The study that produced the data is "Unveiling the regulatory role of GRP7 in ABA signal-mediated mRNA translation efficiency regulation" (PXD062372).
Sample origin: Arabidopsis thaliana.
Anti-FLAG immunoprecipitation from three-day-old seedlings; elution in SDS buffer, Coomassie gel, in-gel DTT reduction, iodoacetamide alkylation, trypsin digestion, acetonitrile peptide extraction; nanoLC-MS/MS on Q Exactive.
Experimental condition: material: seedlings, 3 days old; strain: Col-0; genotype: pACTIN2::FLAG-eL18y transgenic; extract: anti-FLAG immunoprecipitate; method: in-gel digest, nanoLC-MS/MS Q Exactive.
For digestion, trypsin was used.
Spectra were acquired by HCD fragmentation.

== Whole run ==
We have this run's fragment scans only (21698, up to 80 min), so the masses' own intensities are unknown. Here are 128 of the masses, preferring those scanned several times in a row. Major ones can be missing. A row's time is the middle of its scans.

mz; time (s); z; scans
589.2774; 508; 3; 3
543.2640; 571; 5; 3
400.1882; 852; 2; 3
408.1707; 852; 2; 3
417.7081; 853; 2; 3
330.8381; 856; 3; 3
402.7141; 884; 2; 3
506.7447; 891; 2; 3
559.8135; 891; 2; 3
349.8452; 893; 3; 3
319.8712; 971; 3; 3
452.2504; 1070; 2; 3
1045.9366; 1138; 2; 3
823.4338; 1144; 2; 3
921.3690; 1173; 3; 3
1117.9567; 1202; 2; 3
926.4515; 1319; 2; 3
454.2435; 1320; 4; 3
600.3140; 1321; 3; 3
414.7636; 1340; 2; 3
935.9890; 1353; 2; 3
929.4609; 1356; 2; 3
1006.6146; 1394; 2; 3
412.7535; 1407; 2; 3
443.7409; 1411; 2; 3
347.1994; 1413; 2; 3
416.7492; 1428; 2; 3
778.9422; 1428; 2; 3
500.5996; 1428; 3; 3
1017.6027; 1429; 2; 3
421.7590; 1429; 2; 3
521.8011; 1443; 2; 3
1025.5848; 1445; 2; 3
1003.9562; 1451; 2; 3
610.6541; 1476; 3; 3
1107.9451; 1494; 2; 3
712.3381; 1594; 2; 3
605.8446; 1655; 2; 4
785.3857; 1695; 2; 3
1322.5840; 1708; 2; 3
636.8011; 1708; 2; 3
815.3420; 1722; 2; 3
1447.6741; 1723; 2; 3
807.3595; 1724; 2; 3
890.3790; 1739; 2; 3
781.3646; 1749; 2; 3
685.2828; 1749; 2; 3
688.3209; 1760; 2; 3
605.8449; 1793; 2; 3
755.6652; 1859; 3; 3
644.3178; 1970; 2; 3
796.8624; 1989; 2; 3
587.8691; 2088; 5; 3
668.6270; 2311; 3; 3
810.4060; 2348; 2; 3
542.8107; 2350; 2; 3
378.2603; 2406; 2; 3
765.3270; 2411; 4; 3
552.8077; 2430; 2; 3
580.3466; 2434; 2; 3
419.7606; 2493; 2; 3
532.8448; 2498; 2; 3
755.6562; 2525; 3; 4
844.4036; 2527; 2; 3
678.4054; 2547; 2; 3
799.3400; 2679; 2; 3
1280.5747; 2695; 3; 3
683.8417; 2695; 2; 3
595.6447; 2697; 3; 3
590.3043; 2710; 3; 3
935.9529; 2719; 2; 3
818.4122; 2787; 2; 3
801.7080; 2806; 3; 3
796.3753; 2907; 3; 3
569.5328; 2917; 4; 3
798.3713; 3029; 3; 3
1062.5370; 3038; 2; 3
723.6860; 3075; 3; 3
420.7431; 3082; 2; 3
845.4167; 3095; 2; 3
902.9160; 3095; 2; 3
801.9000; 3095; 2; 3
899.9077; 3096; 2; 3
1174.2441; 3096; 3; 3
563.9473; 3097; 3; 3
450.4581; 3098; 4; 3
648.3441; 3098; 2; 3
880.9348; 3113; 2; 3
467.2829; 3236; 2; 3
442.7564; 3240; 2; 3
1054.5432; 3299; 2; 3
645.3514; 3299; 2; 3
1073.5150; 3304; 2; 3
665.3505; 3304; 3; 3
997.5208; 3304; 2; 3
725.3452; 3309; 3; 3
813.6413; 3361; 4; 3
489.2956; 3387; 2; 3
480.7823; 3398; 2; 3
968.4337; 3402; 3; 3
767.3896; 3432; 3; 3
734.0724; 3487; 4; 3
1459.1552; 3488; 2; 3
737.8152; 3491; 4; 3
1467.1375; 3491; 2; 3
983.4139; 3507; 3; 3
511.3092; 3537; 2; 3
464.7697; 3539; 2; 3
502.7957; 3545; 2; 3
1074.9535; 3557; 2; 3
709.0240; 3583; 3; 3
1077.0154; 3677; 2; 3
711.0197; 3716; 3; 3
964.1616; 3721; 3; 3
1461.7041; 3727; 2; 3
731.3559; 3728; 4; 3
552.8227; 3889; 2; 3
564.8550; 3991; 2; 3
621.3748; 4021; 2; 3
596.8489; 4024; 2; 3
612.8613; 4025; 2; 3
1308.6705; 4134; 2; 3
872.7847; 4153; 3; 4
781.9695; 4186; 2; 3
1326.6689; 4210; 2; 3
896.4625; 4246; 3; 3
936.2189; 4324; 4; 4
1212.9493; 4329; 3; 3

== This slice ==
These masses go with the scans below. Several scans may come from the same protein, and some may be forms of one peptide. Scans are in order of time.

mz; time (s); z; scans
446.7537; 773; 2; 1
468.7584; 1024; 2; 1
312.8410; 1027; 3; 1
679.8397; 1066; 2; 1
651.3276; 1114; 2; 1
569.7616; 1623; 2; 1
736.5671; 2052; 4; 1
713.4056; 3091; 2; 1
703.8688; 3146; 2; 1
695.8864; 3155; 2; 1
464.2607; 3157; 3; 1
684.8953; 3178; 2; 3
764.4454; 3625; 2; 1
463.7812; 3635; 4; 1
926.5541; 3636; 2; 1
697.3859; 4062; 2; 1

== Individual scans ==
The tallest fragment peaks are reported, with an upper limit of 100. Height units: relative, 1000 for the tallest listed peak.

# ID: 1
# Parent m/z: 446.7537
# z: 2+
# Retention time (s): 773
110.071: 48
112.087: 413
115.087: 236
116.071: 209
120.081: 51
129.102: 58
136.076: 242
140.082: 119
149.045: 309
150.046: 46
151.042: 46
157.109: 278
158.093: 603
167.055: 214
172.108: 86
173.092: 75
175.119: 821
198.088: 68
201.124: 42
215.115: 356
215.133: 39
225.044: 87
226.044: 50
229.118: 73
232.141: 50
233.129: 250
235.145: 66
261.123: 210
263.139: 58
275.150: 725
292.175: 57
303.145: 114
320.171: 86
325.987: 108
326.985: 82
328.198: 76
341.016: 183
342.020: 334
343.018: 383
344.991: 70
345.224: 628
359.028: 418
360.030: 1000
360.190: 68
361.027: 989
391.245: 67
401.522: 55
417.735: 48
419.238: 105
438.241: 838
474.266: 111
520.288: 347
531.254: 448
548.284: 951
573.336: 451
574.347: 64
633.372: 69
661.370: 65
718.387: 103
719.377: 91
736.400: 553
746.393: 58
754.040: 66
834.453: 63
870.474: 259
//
Annotated peaks:
| m/z | ion |
|---|---|
| 175.12 | y1 |
| 232.14 | y2 |
| 345.22 | y3 |
| 474.27 | y4 |
| 573.34 | y5 |
| 736.40 | y6 |
| 320.17 | b2 |
| 419.24 | b3 |
| 548.28 | b4 |
| 661.37 | b5 |
| 718.39 | b6 |
| 157.11 | y1-H2O |
| 158.09 | y1-NH3 |
| 215.12 | y2-NH3 |
| 328.20 | y3-NH3 |
| 719.38 | y6-NH3 |
| 360.19 | y6-NH3++ |
| 303.15 | b2-NH3 |
| 531.25 | b4-NH3 |
| 292.18 | a2 |
| 391.25 | a3 |
| 520.29 | a4 |
| 633.37 | a5 |
| 438.24 | precursor-NH3++ |
| 201.12 | int(VE-CO) |
| 229.12 | int(VE) |
| 235.15 | int(YV-CO) |
| 263.14 | int(YV) |
| 112.09 | Imm-R-NH3 |
| 136.08 | Imm-Y |
Potential peptides: {"RYVEIGR": "near certain, 99%"}
From: Large ribosomal subunit protein eL14y (RPL14B, Q9T043)

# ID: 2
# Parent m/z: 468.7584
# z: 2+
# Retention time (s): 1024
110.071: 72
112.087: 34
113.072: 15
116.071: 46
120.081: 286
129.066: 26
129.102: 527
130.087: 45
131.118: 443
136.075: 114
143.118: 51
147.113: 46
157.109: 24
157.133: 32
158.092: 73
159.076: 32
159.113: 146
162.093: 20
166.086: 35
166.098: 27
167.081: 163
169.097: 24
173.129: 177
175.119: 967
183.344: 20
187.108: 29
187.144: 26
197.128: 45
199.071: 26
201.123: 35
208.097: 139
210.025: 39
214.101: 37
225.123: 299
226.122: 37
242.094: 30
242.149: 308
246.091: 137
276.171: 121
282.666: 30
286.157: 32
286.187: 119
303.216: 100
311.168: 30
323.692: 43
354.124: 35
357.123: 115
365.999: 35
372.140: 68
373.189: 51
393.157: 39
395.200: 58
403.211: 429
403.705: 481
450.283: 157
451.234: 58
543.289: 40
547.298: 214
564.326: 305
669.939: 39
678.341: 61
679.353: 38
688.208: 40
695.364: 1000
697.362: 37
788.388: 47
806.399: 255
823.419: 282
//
Annotated peaks:
| m/z | ion |
|---|---|
| 175.12 | y1 |
| 303.22 | y2 |
| 450.28 | y3 |
| 564.33 | y4 |
| 282.67 | y4++ |
| 695.36 | y5 |
| 823.42 | y6 |
| 242.15 | b2 |
| 373.19 | b3 |
| 157.11 | y1-H2O |
| 158.09 | y1-NH3 |
| 286.19 | y2-NH3 |
| 547.30 | y4-NH3 |
| 678.34 | y5-NH3 |
| 806.40 | y6-NH3 |
| 403.71 | y6-NH3++ |
| 225.12 | b2-NH3 |
| 246.09 | int(MN) |
| 276.17 | int(FK) |
| 393.16 | int(MNF) |
| 112.09 | Imm-R-NH3 |
| 120.08 | Imm-F |
Potential peptides: {"IQMNFKR": "near certain, 99%"}
From: Large ribosomal subunit protein eL14y (RPL14B, Q9T043)

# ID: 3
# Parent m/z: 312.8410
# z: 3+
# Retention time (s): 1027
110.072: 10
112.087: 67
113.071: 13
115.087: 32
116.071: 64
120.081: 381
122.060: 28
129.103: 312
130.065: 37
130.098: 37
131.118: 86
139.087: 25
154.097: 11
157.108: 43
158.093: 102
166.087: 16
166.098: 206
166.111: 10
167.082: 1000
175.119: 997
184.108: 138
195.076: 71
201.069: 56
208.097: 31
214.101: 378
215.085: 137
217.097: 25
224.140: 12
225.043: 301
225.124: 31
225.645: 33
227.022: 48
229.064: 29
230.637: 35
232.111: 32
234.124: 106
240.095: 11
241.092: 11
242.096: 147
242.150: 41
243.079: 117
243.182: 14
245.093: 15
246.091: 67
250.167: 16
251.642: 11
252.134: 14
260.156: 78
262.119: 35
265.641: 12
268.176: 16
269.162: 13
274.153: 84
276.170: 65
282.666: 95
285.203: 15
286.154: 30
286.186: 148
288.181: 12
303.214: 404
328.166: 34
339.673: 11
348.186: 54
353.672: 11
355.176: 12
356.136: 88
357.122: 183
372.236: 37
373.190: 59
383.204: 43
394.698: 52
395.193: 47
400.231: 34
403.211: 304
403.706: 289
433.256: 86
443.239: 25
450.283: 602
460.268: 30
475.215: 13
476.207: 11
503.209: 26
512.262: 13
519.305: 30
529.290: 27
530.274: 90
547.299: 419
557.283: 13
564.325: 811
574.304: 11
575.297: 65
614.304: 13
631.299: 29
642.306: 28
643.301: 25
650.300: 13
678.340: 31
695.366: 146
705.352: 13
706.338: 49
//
Same neutral mass as scan 2, in a different charge state and at about the same time. Shared peaks include that scan's b2, b3, y1, y2, y3, y4, y4++ and y5.
Annotated peaks:
| m/z | ion |
|---|---|
| 175.12 | y1 |
| 303.21 | y2 |
| 450.28 | y3 |
| 225.65 | y3++ |
| 564.33 | y4 |
| 282.67 | y4++ |
| 695.37 | y5 |
| 348.19 | y5++ |
| 242.15 | b2 |
| 373.19 | b3 |
| 157.11 | y1-H2O |
| 158.09 | y1-NH3 |
| 285.20 | y2-H2O |
| 286.19 | y2-NH3 |
| 433.26 | y3-NH3 |
| 547.30 | y4-NH3 |
| 274.15 | y4-NH3++ |
| 678.34 | y5-NH3 |
| 339.67 | y5-NH3++ |
| 403.71 | y6-NH3++ |
| 224.14 | b2-H2O |
| 225.12 | b2-NH3 |
| 355.18 | b3-H2O |
| 234.12 | int(NF-CO) |
| 246.09 | int(MN) |
| 262.12 | int(NF) |
| 276.17 | int(FK) |
| 112.09 | Imm-R-NH3 |
| 120.08 | Imm-F |
Potential peptides: {"IQMNFKR": "near certain, 99%"}
From: Large ribosomal subunit protein eL14y (RPL14B, Q9T043)

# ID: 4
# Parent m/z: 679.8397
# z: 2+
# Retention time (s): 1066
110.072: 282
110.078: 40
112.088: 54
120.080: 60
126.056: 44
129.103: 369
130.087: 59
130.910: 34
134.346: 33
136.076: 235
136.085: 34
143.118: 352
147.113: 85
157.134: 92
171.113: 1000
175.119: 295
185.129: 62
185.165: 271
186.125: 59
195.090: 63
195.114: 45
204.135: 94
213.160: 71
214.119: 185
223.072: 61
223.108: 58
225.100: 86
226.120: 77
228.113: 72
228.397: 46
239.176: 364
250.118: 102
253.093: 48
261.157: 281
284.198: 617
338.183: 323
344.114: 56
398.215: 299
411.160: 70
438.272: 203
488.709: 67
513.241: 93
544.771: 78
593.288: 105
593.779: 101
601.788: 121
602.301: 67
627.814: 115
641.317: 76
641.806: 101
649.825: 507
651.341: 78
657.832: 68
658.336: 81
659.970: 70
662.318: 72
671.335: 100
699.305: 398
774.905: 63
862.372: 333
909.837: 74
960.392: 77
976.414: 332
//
Annotated peaks:
| m/z | ion |
|---|---|
| 147.11 | y1 |
| 204.14 | y2 |
| 398.22 | y3 |
| 513.24 | y4 |
| 699.31 | y6 |
| 862.37 | y7 |
| 976.41 | y8 |
| 488.71 | y8++ |
| 171.11 | b2 |
| 284.20 | b3 |
| 129.10 | y1-H2O |
| 130.09 | y1-NH3 |
| 186.13 | y2-H2O |
| 143.12 | a2 |
| 157.13 | int(AL-CO) |
| 185.13 | int(AL) |
| 185.17 | int(LV-CO) |
| 213.16 | int(LV) |
| 214.12 | int(VN) |
| 110.07 | Imm-H |
| 136.08 | Imm-Y |
Potential peptides: {"VALVNYGEDH(cam)GK": "likely, 70%", "something unlisted": "long shot, 30%"}
From: Large ribosomal subunit protein eL14y (RPL14B, Q9T043), if the peptide is right

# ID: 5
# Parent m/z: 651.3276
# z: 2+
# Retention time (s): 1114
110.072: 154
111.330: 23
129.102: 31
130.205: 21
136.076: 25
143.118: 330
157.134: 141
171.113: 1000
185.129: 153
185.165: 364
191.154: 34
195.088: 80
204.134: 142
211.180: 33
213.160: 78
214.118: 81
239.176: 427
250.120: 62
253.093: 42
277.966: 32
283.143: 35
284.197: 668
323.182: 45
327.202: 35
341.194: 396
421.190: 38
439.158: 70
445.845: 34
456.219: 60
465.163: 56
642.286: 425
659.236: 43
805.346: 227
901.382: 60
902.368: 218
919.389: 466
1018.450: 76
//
Annotated peaks:
| m/z | ion |
|---|---|
| 204.13 | y2 |
| 341.19 | y3 |
| 456.22 | y4 |
| 642.29 | y6 |
| 805.35 | y7 |
| 919.39 | y8 |
| 1018.45 | y9 |
| 171.11 | b2 |
| 284.20 | b3 |
| 129.10 | y1-H2O |
| 323.18 | y3-H2O |
| 901.38 | y8-H2O |
| 902.37 | y8-NH3 |
| 143.12 | a2 |
| 157.13 | int(AL-CO) |
| 185.13 | int(AL) |
| 185.17 | int(LV-CO) |
| 195.09 | int(HG) |
| 213.16 | int(LV) |
| 214.12 | int(VN) |
| 253.09 | int(DH) |
| 327.20 | int(LVN) |
| 439.16 | int(GEDH) |
| 465.16 | int(YGED) |
| 110.07 | Imm-H |
| 136.08 | Imm-Y |
Potential peptides: {"VALVNYGEDHGK": "near certain, 99%"}
From: Large ribosomal subunit protein eL14y (RPL14B, Q9T043)

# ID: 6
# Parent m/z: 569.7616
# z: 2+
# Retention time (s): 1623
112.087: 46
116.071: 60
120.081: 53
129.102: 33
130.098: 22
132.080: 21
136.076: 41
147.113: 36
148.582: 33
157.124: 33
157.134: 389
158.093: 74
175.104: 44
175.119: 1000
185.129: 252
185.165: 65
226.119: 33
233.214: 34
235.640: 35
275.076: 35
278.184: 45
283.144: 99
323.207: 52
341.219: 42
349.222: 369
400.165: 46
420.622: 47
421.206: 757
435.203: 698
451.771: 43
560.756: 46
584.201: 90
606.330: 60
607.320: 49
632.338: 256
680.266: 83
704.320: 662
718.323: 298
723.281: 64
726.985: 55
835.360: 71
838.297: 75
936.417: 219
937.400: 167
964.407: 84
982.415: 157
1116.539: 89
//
Annotated peaks:
| m/z | ion |
|---|---|
| 175.12 | y1 |
| 435.20 | y3 |
| 718.32 | y6 |
| 185.13 | b2 |
| 421.21 | b4 |
| 704.32 | b7 |
| 835.36 | b8 |
| 964.41 | b9 |
| 158.09 | y1-NH3 |
| 838.30 | y7-NH3 |
| 157.13 | a2 |
| 936.42 | a9 |
| 560.76 | precursor-H2O++ |
| 112.09 | Imm-R-NH3 |
Potential peptides: {"ALVDAPDMER with a sodium ion in place of a proton (+21.982 Da); the site is not settled": "very likely, 85%", "something unlisted": "long shot, 15%"}
From: Large ribosomal subunit protein eL14y (RPL14B, Q9T043) (or a close relative)

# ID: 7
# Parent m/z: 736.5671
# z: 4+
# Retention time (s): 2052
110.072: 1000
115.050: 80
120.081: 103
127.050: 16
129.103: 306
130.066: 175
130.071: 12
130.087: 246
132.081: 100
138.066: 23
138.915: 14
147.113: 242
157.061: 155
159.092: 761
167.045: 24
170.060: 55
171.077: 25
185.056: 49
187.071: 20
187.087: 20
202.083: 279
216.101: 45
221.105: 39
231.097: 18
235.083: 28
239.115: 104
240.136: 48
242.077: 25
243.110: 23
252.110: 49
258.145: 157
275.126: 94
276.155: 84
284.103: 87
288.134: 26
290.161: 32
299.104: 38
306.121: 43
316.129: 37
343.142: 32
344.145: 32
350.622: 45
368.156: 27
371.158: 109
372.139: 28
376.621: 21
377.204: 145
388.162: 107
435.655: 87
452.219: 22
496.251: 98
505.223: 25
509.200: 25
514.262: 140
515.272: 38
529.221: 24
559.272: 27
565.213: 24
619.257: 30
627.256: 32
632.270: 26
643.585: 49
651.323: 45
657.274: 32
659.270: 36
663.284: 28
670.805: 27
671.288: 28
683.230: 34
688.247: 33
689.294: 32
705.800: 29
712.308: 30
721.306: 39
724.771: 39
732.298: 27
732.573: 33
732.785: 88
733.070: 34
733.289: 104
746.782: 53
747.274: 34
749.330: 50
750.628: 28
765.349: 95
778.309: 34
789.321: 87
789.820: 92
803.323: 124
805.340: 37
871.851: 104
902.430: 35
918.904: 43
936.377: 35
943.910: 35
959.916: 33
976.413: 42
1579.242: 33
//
Annotated peaks:
| m/z | ion |
|---|---|
| 147.11 | y1 |
| 276.16 | y2 |
| 377.20 | y3 |
| 514.26 | y4 |
| 651.32 | y5 |
| 902.43 | y7 |
| 202.08 | b2 |
| 388.16 | b3 |
| 871.85 | b15++ |
| 936.38 | b16++ |
| 129.10 | y1-H2O |
| 130.09 | y1-NH3 |
| 258.15 | y2-H2O |
| 496.25 | y4-H2O |
| 185.06 | b2-NH3 |
| 187.07 | int(EG) |
| 221.11 | int(HT-H2O) |
| 231.10 | int(TE) |
| 239.12 | int(HT) |
| 243.11 | int(AGN) |
| 252.11 | int(HN) |
| 275.13 | int(HH) |
| 368.16 | int(HTE) |
| 110.07 | Imm-H |
| 120.08 | Imm-F |
| 159.09 | Imm-W |
Potential peptides: {"SNWEAGNTFTC(cam)SVLHEGLHNHHTEK with a potassium ion in place of a proton (+37.956 Da); the site is not settled": "very likely, 90%"}

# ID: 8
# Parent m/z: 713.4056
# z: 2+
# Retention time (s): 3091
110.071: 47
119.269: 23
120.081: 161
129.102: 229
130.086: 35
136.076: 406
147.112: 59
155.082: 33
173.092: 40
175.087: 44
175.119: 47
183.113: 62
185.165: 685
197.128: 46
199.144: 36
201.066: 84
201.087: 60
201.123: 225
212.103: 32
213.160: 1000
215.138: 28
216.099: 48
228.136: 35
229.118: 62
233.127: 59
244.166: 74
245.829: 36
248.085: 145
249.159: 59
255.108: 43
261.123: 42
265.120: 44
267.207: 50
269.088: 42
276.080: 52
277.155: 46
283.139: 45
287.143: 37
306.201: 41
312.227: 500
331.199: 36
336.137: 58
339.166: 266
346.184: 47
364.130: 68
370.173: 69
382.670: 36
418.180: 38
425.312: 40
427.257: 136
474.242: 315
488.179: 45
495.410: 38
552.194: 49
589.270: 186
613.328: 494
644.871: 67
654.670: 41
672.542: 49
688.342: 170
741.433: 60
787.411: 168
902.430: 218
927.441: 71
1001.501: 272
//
Annotated peaks: -
Potential peptides: unassigned

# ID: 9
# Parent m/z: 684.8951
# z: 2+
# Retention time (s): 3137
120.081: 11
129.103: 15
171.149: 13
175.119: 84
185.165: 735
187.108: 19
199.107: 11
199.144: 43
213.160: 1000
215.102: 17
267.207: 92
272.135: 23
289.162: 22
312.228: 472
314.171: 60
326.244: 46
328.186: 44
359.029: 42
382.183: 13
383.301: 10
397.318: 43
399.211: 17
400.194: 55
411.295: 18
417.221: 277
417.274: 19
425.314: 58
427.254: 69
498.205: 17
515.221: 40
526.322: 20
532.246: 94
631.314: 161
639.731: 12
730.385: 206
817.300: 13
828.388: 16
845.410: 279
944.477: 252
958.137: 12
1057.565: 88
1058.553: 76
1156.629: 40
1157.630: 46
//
Annotated peaks:
| m/z | ion |
|---|---|
| 175.12 | y1 |
| 289.16 | y2 |
| 417.22 | y3 |
| 532.25 | y4 |
| 631.31 | y5 |
| 730.39 | y6 |
| 845.41 | y7 |
| 944.48 | y8 |
| 1057.57 | y9 |
| 1156.63 | y10 |
| 213.16 | b2 |
| 312.23 | b3 |
| 425.31 | b4 |
| 272.14 | y2-NH3 |
| 399.21 | y3-H2O |
| 400.19 | y3-NH3 |
| 515.22 | y4-NH3 |
| 828.39 | y7-NH3 |
| 185.17 | a2 |
| 397.32 | a4 |
| 171.15 | int(VV-CO) |
| 187.11 | int(VD-CO) |
| 199.14 | int(VV) |
| 215.10 | int(VD) |
| 314.17 | int(VDV) |
| 328.19 | int(IVD) |
| 411.30 | int(VVIV) |
| 427.25 | int(VIVD) |
| 1157.63 | y10 iso1 |
Potential peptides: {"LVVIVDVVDQNR": "near certain, 99%"}
From: Large ribosomal subunit protein eL14y (RPL14B, Q9T043) (or a close relative)

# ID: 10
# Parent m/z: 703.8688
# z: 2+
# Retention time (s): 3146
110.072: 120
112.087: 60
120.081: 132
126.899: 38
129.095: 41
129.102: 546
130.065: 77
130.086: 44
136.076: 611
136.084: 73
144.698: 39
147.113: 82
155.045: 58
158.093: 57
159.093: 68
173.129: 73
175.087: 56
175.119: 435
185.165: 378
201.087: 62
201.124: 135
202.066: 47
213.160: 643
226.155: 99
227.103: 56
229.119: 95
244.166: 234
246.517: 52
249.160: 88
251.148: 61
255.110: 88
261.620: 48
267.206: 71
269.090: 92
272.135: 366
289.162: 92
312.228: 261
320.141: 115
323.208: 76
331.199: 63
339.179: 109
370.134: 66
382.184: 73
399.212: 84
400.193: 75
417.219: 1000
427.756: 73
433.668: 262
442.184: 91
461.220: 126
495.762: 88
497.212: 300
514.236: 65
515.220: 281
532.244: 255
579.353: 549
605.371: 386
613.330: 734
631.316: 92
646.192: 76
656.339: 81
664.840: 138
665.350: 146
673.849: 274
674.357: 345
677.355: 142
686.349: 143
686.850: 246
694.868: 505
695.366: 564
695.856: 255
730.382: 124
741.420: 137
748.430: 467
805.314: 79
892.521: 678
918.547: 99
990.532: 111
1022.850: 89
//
Compared with scan 9, this peptide measures about 37.95 Da heavier. The peaks in common include that scan's b2, b3, y1, y2, y3, y4, y5 and y6.
Annotated peaks:
| m/z | ion |
|---|---|
| 175.12 | y1 |
| 289.16 | y2 |
| 417.22 | y3 |
| 532.24 | y4 |
| 631.32 | y5 |
| 730.38 | y6 |
| 442.18 | y7++ |
| 213.16 | b2 |
| 312.23 | b3 |
| 677.36 | b6 |
| 158.09 | y1-NH3 |
| 272.14 | y2-NH3 |
| 399.21 | y3-H2O |
| 400.19 | y3-NH3 |
| 514.24 | y4-H2O |
| 515.22 | y4-NH3 |
| 433.67 | y7-NH3++ |
| 185.17 | a2 |
| 694.87 | precursor-H2O++ |
| 112.09 | Imm-R-NH3 |
| 695.37 | precursor-H2O++ iso1 |
Potential peptides: {"LVVIVDVVDQNR + a calcium ion in place of two protons (+37.947 Da) (site open)": "very likely, 90%"}
From: Large ribosomal subunit protein eL14y (RPL14B, Q9T043) (or a close relative)

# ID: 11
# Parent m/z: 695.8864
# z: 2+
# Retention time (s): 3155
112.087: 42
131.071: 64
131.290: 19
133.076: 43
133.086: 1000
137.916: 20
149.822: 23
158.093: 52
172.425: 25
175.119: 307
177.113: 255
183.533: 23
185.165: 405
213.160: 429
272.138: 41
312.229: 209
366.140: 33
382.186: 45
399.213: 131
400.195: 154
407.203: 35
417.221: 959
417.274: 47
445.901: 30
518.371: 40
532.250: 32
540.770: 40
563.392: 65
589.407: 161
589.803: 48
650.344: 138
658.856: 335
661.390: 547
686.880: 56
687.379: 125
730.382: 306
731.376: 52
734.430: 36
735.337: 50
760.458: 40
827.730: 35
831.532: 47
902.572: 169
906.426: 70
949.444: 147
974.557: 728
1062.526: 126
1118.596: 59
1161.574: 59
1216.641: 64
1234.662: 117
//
Against scan 9, the neutral mass is about 21.98 Da heavier. Recurring here: that scan's b2, b3, y1, y3, y4 and y6.
Annotated peaks:
| m/z | ion |
|---|---|
| 175.12 | y1 |
| 417.22 | y3 |
| 532.25 | y4 |
| 730.38 | y6 |
| 589.80 | y10++ |
| 213.16 | b2 |
| 312.23 | b3 |
| 661.39 | b6 |
| 760.46 | b7 |
| 974.56 | b9 |
| 1216.64 | b11 |
| 158.09 | y1-NH3 |
| 272.14 | y2-NH3 |
| 399.21 | y3-H2O |
| 400.20 | y3-NH3 |
| 949.44 | y8-NH3 |
| 1062.53 | y9-NH3 |
| 1161.57 | y10-NH3 |
| 185.17 | a2 |
| 686.88 | precursor-H2O++ |
| 687.38 | precursor-NH3++ |
| 112.09 | Imm-R-NH3 |
Potential peptides: {"LVVIVDVVDQNR, carrying a sodium ion in place of a proton (+21.982 Da) at an undetermined site": "very likely, 90%"}
From: Large ribosomal subunit protein eL14y (RPL14B, Q9T043) (or a close relative)

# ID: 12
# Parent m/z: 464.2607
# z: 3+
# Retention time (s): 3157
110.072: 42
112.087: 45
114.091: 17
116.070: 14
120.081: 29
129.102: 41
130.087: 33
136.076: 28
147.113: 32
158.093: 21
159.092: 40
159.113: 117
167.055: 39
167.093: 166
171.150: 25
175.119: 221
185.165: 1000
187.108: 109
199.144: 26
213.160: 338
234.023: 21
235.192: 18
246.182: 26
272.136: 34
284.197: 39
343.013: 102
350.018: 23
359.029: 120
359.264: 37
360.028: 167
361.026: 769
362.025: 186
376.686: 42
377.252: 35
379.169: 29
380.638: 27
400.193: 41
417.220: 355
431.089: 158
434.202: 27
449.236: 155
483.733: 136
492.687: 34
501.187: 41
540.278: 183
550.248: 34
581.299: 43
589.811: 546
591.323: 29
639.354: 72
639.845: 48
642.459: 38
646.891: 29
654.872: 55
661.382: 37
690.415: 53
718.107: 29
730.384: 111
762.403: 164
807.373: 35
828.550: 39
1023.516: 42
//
The same neutral mass as scan 11, at another charge and at about the same time. Recurring here: that scan's b2, b6, y1, y3, y6 and y10++.
Annotated peaks:
| m/z | ion |
|---|---|
| 175.12 | y1 |
| 417.22 | y3 |
| 730.38 | y6 |
| 434.20 | y7++ |
| 483.73 | y8++ |
| 540.28 | y9++ |
| 589.81 | y10++ |
| 213.16 | b2 |
| 661.38 | b6 |
| 158.09 | y1-NH3 |
| 272.14 | y2-NH3 |
| 400.19 | y3-NH3 |
| 581.30 | y10-NH3++ |
| 185.17 | a2 |
| 171.15 | int(VV-CO) |
| 199.14 | int(VV) |
| 449.24 | int(VIVD(na)) |
| 112.09 | Imm-R-NH3 |
Potential peptides: {"LVVIVDVVDQNR plus a sodium ion in place of a proton (+21.982 Da), site not determined": "very likely, 90%"}
From: Large ribosomal subunit protein eL14y (RPL14B, Q9T043) (or a close relative)

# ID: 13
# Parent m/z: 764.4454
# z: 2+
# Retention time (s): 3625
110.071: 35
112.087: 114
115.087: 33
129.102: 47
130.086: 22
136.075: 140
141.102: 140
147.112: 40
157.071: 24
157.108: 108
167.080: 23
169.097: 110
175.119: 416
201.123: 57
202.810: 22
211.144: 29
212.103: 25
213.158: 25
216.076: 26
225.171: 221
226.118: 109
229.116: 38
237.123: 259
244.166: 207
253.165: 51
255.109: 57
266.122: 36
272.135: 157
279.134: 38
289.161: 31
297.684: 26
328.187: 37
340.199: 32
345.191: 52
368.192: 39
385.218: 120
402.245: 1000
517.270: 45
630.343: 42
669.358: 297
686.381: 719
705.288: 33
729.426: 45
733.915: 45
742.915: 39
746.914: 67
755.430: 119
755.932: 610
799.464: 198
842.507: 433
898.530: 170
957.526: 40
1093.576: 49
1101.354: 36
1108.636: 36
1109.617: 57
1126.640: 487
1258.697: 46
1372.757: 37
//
Annotated peaks:
| m/z | ion |
|---|---|
| 175.12 | y1 |
| 289.16 | y2 |
| 402.25 | y3 |
| 517.27 | y4 |
| 729.43 | y6 |
| 842.51 | y7 |
| 957.53 | y8 |
| 1258.70 | y11 |
| 686.38 | b6 |
| 799.46 | b7 |
| 898.53 | b8 |
| 1126.64 | b10 |
| 157.11 | y1-H2O |
| 272.14 | y2-NH3 |
| 385.22 | y3-NH3 |
| 253.17 | b2-NH3 |
| 340.20 | b3-NH3 |
| 669.36 | b6-NH3 |
| 1108.64 | b10-H2O |
| 1109.62 | b10-NH3 |
| 755.93 | precursor-NH3++ |
| 201.12 | int(LS) |
| 213.16 | int(IV) |
| 229.12 | int(DI) |
| 328.19 | int(DIV) |
| 112.09 | Imm-R-NH3 |
Potential peptides: {"RLSLTDIVIDINR": "near certain, 99%"}
From: Large ribosomal subunit protein eL14y (RPL14B, Q9T043) (or a close relative)

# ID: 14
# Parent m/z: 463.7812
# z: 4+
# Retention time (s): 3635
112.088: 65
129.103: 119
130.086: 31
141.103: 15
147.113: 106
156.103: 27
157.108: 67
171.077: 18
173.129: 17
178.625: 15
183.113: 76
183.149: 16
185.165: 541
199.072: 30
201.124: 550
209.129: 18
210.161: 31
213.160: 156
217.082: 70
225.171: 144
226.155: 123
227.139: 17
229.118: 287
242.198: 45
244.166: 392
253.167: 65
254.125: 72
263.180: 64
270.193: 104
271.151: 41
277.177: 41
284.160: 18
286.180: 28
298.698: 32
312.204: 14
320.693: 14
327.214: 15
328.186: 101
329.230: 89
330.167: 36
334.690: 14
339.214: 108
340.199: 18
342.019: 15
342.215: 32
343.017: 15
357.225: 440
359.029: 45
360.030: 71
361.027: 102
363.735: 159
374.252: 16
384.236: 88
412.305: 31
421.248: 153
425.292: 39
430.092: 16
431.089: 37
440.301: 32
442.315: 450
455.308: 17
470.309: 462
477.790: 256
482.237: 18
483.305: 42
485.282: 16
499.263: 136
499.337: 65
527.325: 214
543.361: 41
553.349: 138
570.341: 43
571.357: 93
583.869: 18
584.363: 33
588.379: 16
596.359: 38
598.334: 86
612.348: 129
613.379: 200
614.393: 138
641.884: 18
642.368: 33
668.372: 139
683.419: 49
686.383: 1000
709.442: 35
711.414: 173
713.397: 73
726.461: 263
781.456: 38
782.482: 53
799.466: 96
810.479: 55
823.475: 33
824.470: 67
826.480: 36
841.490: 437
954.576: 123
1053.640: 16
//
Against scan 13, the neutral mass is about 324.22 Da heavier. The peaks in common include that scan's b6 and b7. Shifted by that mass: scan 13's y1 to 499.34 (y4 here), y2 to 613.38 (y5 here), y3 to 726.46 (y6 here), y4 to 841.49 (y7 here), y6 to 1053.64 (y9 here).
Annotated peaks:
| m/z | ion |
|---|---|
| 147.11 | y1 |
| 244.17 | y2 |
| 499.34 | y4 |
| 613.38 | y5 |
| 726.46 | y6 |
| 363.74 | y6++ |
| 841.49 | y7 |
| 421.25 | y7++ |
| 954.58 | y8 |
| 477.79 | y8++ |
| 1053.64 | y9 |
| 527.33 | y9++ |
| 583.87 | y10++ |
| 270.19 | b2 |
| 357.23 | b3 |
| 470.31 | b4 |
| 571.36 | b5 |
| 286.18 | b5++ |
| 686.38 | b6 |
| 799.47 | b7 |
| 129.10 | y1-H2O |
| 130.09 | y1-NH3 |
| 226.16 | y2-H2O |
| 227.14 | y2-NH3 |
| 709.44 | y6-NH3 |
| 823.48 | y7-H2O |
| 824.47 | y7-NH3 |
| 253.17 | b2-NH3 |
| 339.21 | b3-H2O |
| 340.20 | b3-NH3 |
| 553.35 | b5-H2O |
| 277.18 | b5-H2O++ |
| 668.37 | b6-H2O |
| 334.69 | b6-H2O++ |
| 781.46 | b7-H2O |
| 242.20 | a2 |
| 329.23 | a3 |
| 442.32 | a4 |
| 543.36 | a5 |
| 173.13 | int(LS-CO) |
| 183.11 | int(LS-H2O) |
| 185.17 | int(IV-CO) |
| 199.07 | int(TD-H2O) |
| 201.12 | int(LS) |
| 213.16 | int(IV) |
| 217.08 | int(TD) |
| 229.12 | int(DI) |
| 271.15 | int(NR) |
| 328.19 | int(DIV) |
| 330.17 | int(LTD) |
| 384.24 | int(INR) |
| 483.31 | int(INRV) |
| 499.26 | int(DINR) |
| 112.09 | Imm-R-NH3 |
Potential peptides: {"RLSLTDIVIDINRVPK": "near certain, 99%"}
From: Large ribosomal subunit protein eL14y (RPL14B, Q9T043) (or a close relative)

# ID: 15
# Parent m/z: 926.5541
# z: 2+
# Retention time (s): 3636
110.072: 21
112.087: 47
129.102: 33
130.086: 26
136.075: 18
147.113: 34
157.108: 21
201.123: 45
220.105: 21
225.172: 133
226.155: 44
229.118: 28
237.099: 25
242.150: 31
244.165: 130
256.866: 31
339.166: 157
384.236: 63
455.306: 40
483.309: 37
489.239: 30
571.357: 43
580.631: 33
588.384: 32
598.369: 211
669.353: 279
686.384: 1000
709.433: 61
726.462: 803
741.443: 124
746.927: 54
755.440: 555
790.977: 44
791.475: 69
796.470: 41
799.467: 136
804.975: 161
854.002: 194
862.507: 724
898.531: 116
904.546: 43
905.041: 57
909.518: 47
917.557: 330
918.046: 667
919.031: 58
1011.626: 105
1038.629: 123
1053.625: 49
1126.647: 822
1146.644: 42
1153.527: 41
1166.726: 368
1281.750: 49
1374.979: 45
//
The same neutral mass as scan 14, at another charge and at about the same time. The peaks in common include that scan's b5, b6, b7, y1, y2 and y6.
Annotated peaks:
| m/z | ion |
|---|---|
| 147.11 | y1 |
| 244.17 | y2 |
| 726.46 | y6 |
| 1166.73 | y10 |
| 1281.75 | y11 |
| 571.36 | b5 |
| 686.38 | b6 |
| 799.47 | b7 |
| 898.53 | b8 |
| 1011.63 | b9 |
| 1126.65 | b10 |
| 755.44 | b13++ |
| 804.98 | b14++ |
| 129.10 | y1-H2O |
| 130.09 | y1-NH3 |
| 226.16 | y2-H2O |
| 709.43 | y6-NH3 |
| 669.35 | b6-NH3 |
| 746.93 | b13-NH3++ |
| 917.56 | precursor-H2O++ |
| 918.05 | precursor-NH3++ |
| 201.12 | int(LS) |
| 229.12 | int(DI) |
| 384.24 | int(INR) |
| 112.09 | Imm-R-NH3 |
Potential peptides: {"RLSLTDIVIDINRVPK": "near certain, 99%"}
From: Large ribosomal subunit protein eL14y (RPL14B, Q9T043) (or a close relative)

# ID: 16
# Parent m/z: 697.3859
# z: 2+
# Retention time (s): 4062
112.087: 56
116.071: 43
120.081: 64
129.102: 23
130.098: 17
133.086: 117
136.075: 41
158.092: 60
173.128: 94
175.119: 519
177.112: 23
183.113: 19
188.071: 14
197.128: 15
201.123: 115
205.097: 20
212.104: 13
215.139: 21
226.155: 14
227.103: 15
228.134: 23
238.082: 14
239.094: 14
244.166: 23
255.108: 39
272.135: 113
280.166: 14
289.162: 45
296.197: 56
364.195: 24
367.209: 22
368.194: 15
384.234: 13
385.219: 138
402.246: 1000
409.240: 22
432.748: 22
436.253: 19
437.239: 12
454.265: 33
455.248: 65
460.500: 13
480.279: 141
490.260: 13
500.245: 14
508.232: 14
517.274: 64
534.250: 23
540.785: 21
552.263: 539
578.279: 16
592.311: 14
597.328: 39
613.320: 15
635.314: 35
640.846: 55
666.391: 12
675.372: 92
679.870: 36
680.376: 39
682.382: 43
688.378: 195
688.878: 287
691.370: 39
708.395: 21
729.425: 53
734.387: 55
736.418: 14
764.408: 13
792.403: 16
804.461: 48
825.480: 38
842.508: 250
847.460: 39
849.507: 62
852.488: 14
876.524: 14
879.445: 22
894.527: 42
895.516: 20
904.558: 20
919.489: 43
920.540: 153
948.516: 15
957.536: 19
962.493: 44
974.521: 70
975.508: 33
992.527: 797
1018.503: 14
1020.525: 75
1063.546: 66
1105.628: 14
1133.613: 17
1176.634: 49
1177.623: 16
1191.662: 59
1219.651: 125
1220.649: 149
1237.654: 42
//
Compared with scan 13, the neutral mass is about 134.12 Da lighter. The peaks in common include that scan's y1, y2, y3, y4, y6 and y7. Moved by the same mass: scan 13's b6 to 552.26 (b5 here), b10 to 992.53 (b9 here).
Annotated peaks:
| m/z | ion |
|---|---|
| 175.12 | y1 |
| 289.16 | y2 |
| 402.25 | y3 |
| 517.27 | y4 |
| 729.43 | y6 |
| 842.51 | y7 |
| 490.26 | y8++ |
| 540.79 | y9++ |
| 597.33 | y10++ |
| 640.85 | y11++ |
| 201.12 | b2 |
| 552.26 | b5 |
| 992.53 | b9 |
| 1219.65 | b11 |
| 158.09 | y1-NH3 |
| 272.14 | y2-NH3 |
| 384.23 | y3-H2O |
| 385.22 | y3-NH3 |
| 500.25 | y4-NH3 |
| 825.48 | y7-NH3 |
| 962.49 | y8-NH3 |
| 1063.55 | y9-NH3 |
| 183.11 | b2-H2O |
| 296.20 | b3-H2O |
| 534.25 | b5-H2O |
| 974.52 | b9-H2O |
| 173.13 | a2 |
| 1191.66 | a11 |
| 688.38 | precursor-H2O++ |
| 688.88 | precursor-NH3++ |
| 197.13 | int(LT-H2O) |
| 215.14 | int(LT) |
| 228.13 | int(IN) |
| 112.09 | Imm-R-NH3 |
| 1220.65 | b11 iso1 |
Potential peptides: {"LSLTDIVIDINR with a sodium ion in place of a proton (+21.982 Da); the site is not settled": "very likely, 90%"}
From: Large ribosomal subunit protein eL14y (RPL14B, Q9T043) (or a close relative)

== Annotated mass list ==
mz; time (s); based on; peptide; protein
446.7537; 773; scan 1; RYVEIGR; RPL14B
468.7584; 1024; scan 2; IQMNFKR; RPL14B
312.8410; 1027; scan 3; IQMNFKR; RPL14B
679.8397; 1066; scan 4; VALVNYGEDH(cam)GK (uncertain); RPL14B, if the peptide is right
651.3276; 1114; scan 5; VALVNYGEDHGK; RPL14B
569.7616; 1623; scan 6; ALVDAPDMER + a sodium ion in place of a proton (+21.982 Da) (site open); RPL14B (or a close relative)
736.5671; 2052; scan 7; SNWEAGNTFTC(cam)SVLHEGLHNHHTEK, carrying a potassium ion in place of a proton (+37.956 Da) at an undetermined site; -
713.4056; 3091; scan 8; unassigned; -
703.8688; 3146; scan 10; LVVIVDVVDQNR, carrying a calcium ion in place of two protons (+37.947 Da) at an undetermined site; RPL14B (or a close relative)
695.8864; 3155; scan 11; LVVIVDVVDQNR with a sodium ion in place of a proton (+21.982 Da) (unlocalised); RPL14B (or a close relative)
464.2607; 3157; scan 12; LVVIVDVVDQNR plus a sodium ion in place of a proton (+21.982 Da), site not determined; RPL14B (or a close relative)
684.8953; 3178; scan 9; LVVIVDVVDQNR; RPL14B (or a close relative)
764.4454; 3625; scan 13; RLSLTDIVIDINR; RPL14B (or a close relative)
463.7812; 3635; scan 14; RLSLTDIVIDINRVPK; RPL14B (or a close relative)
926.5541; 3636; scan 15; RLSLTDIVIDINRVPK; RPL14B (or a close relative)
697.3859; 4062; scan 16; LSLTDIVIDINR plus a sodium ion in place of a proton (+21.982 Da), site not determined; RPL14B (or a close relative)

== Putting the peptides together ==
- Scans 1, 2, 3, 5, 6, 9, 10, 11, 12, 13, 14, 15 and 16: 8 peptides of Large ribosomal subunit protein eL14y (RPL14B, Q9T043). These scans cover residues 5-67 of its 134 residues. 5 of the peptides could also come from a close relative. Scan 4 may belong here too.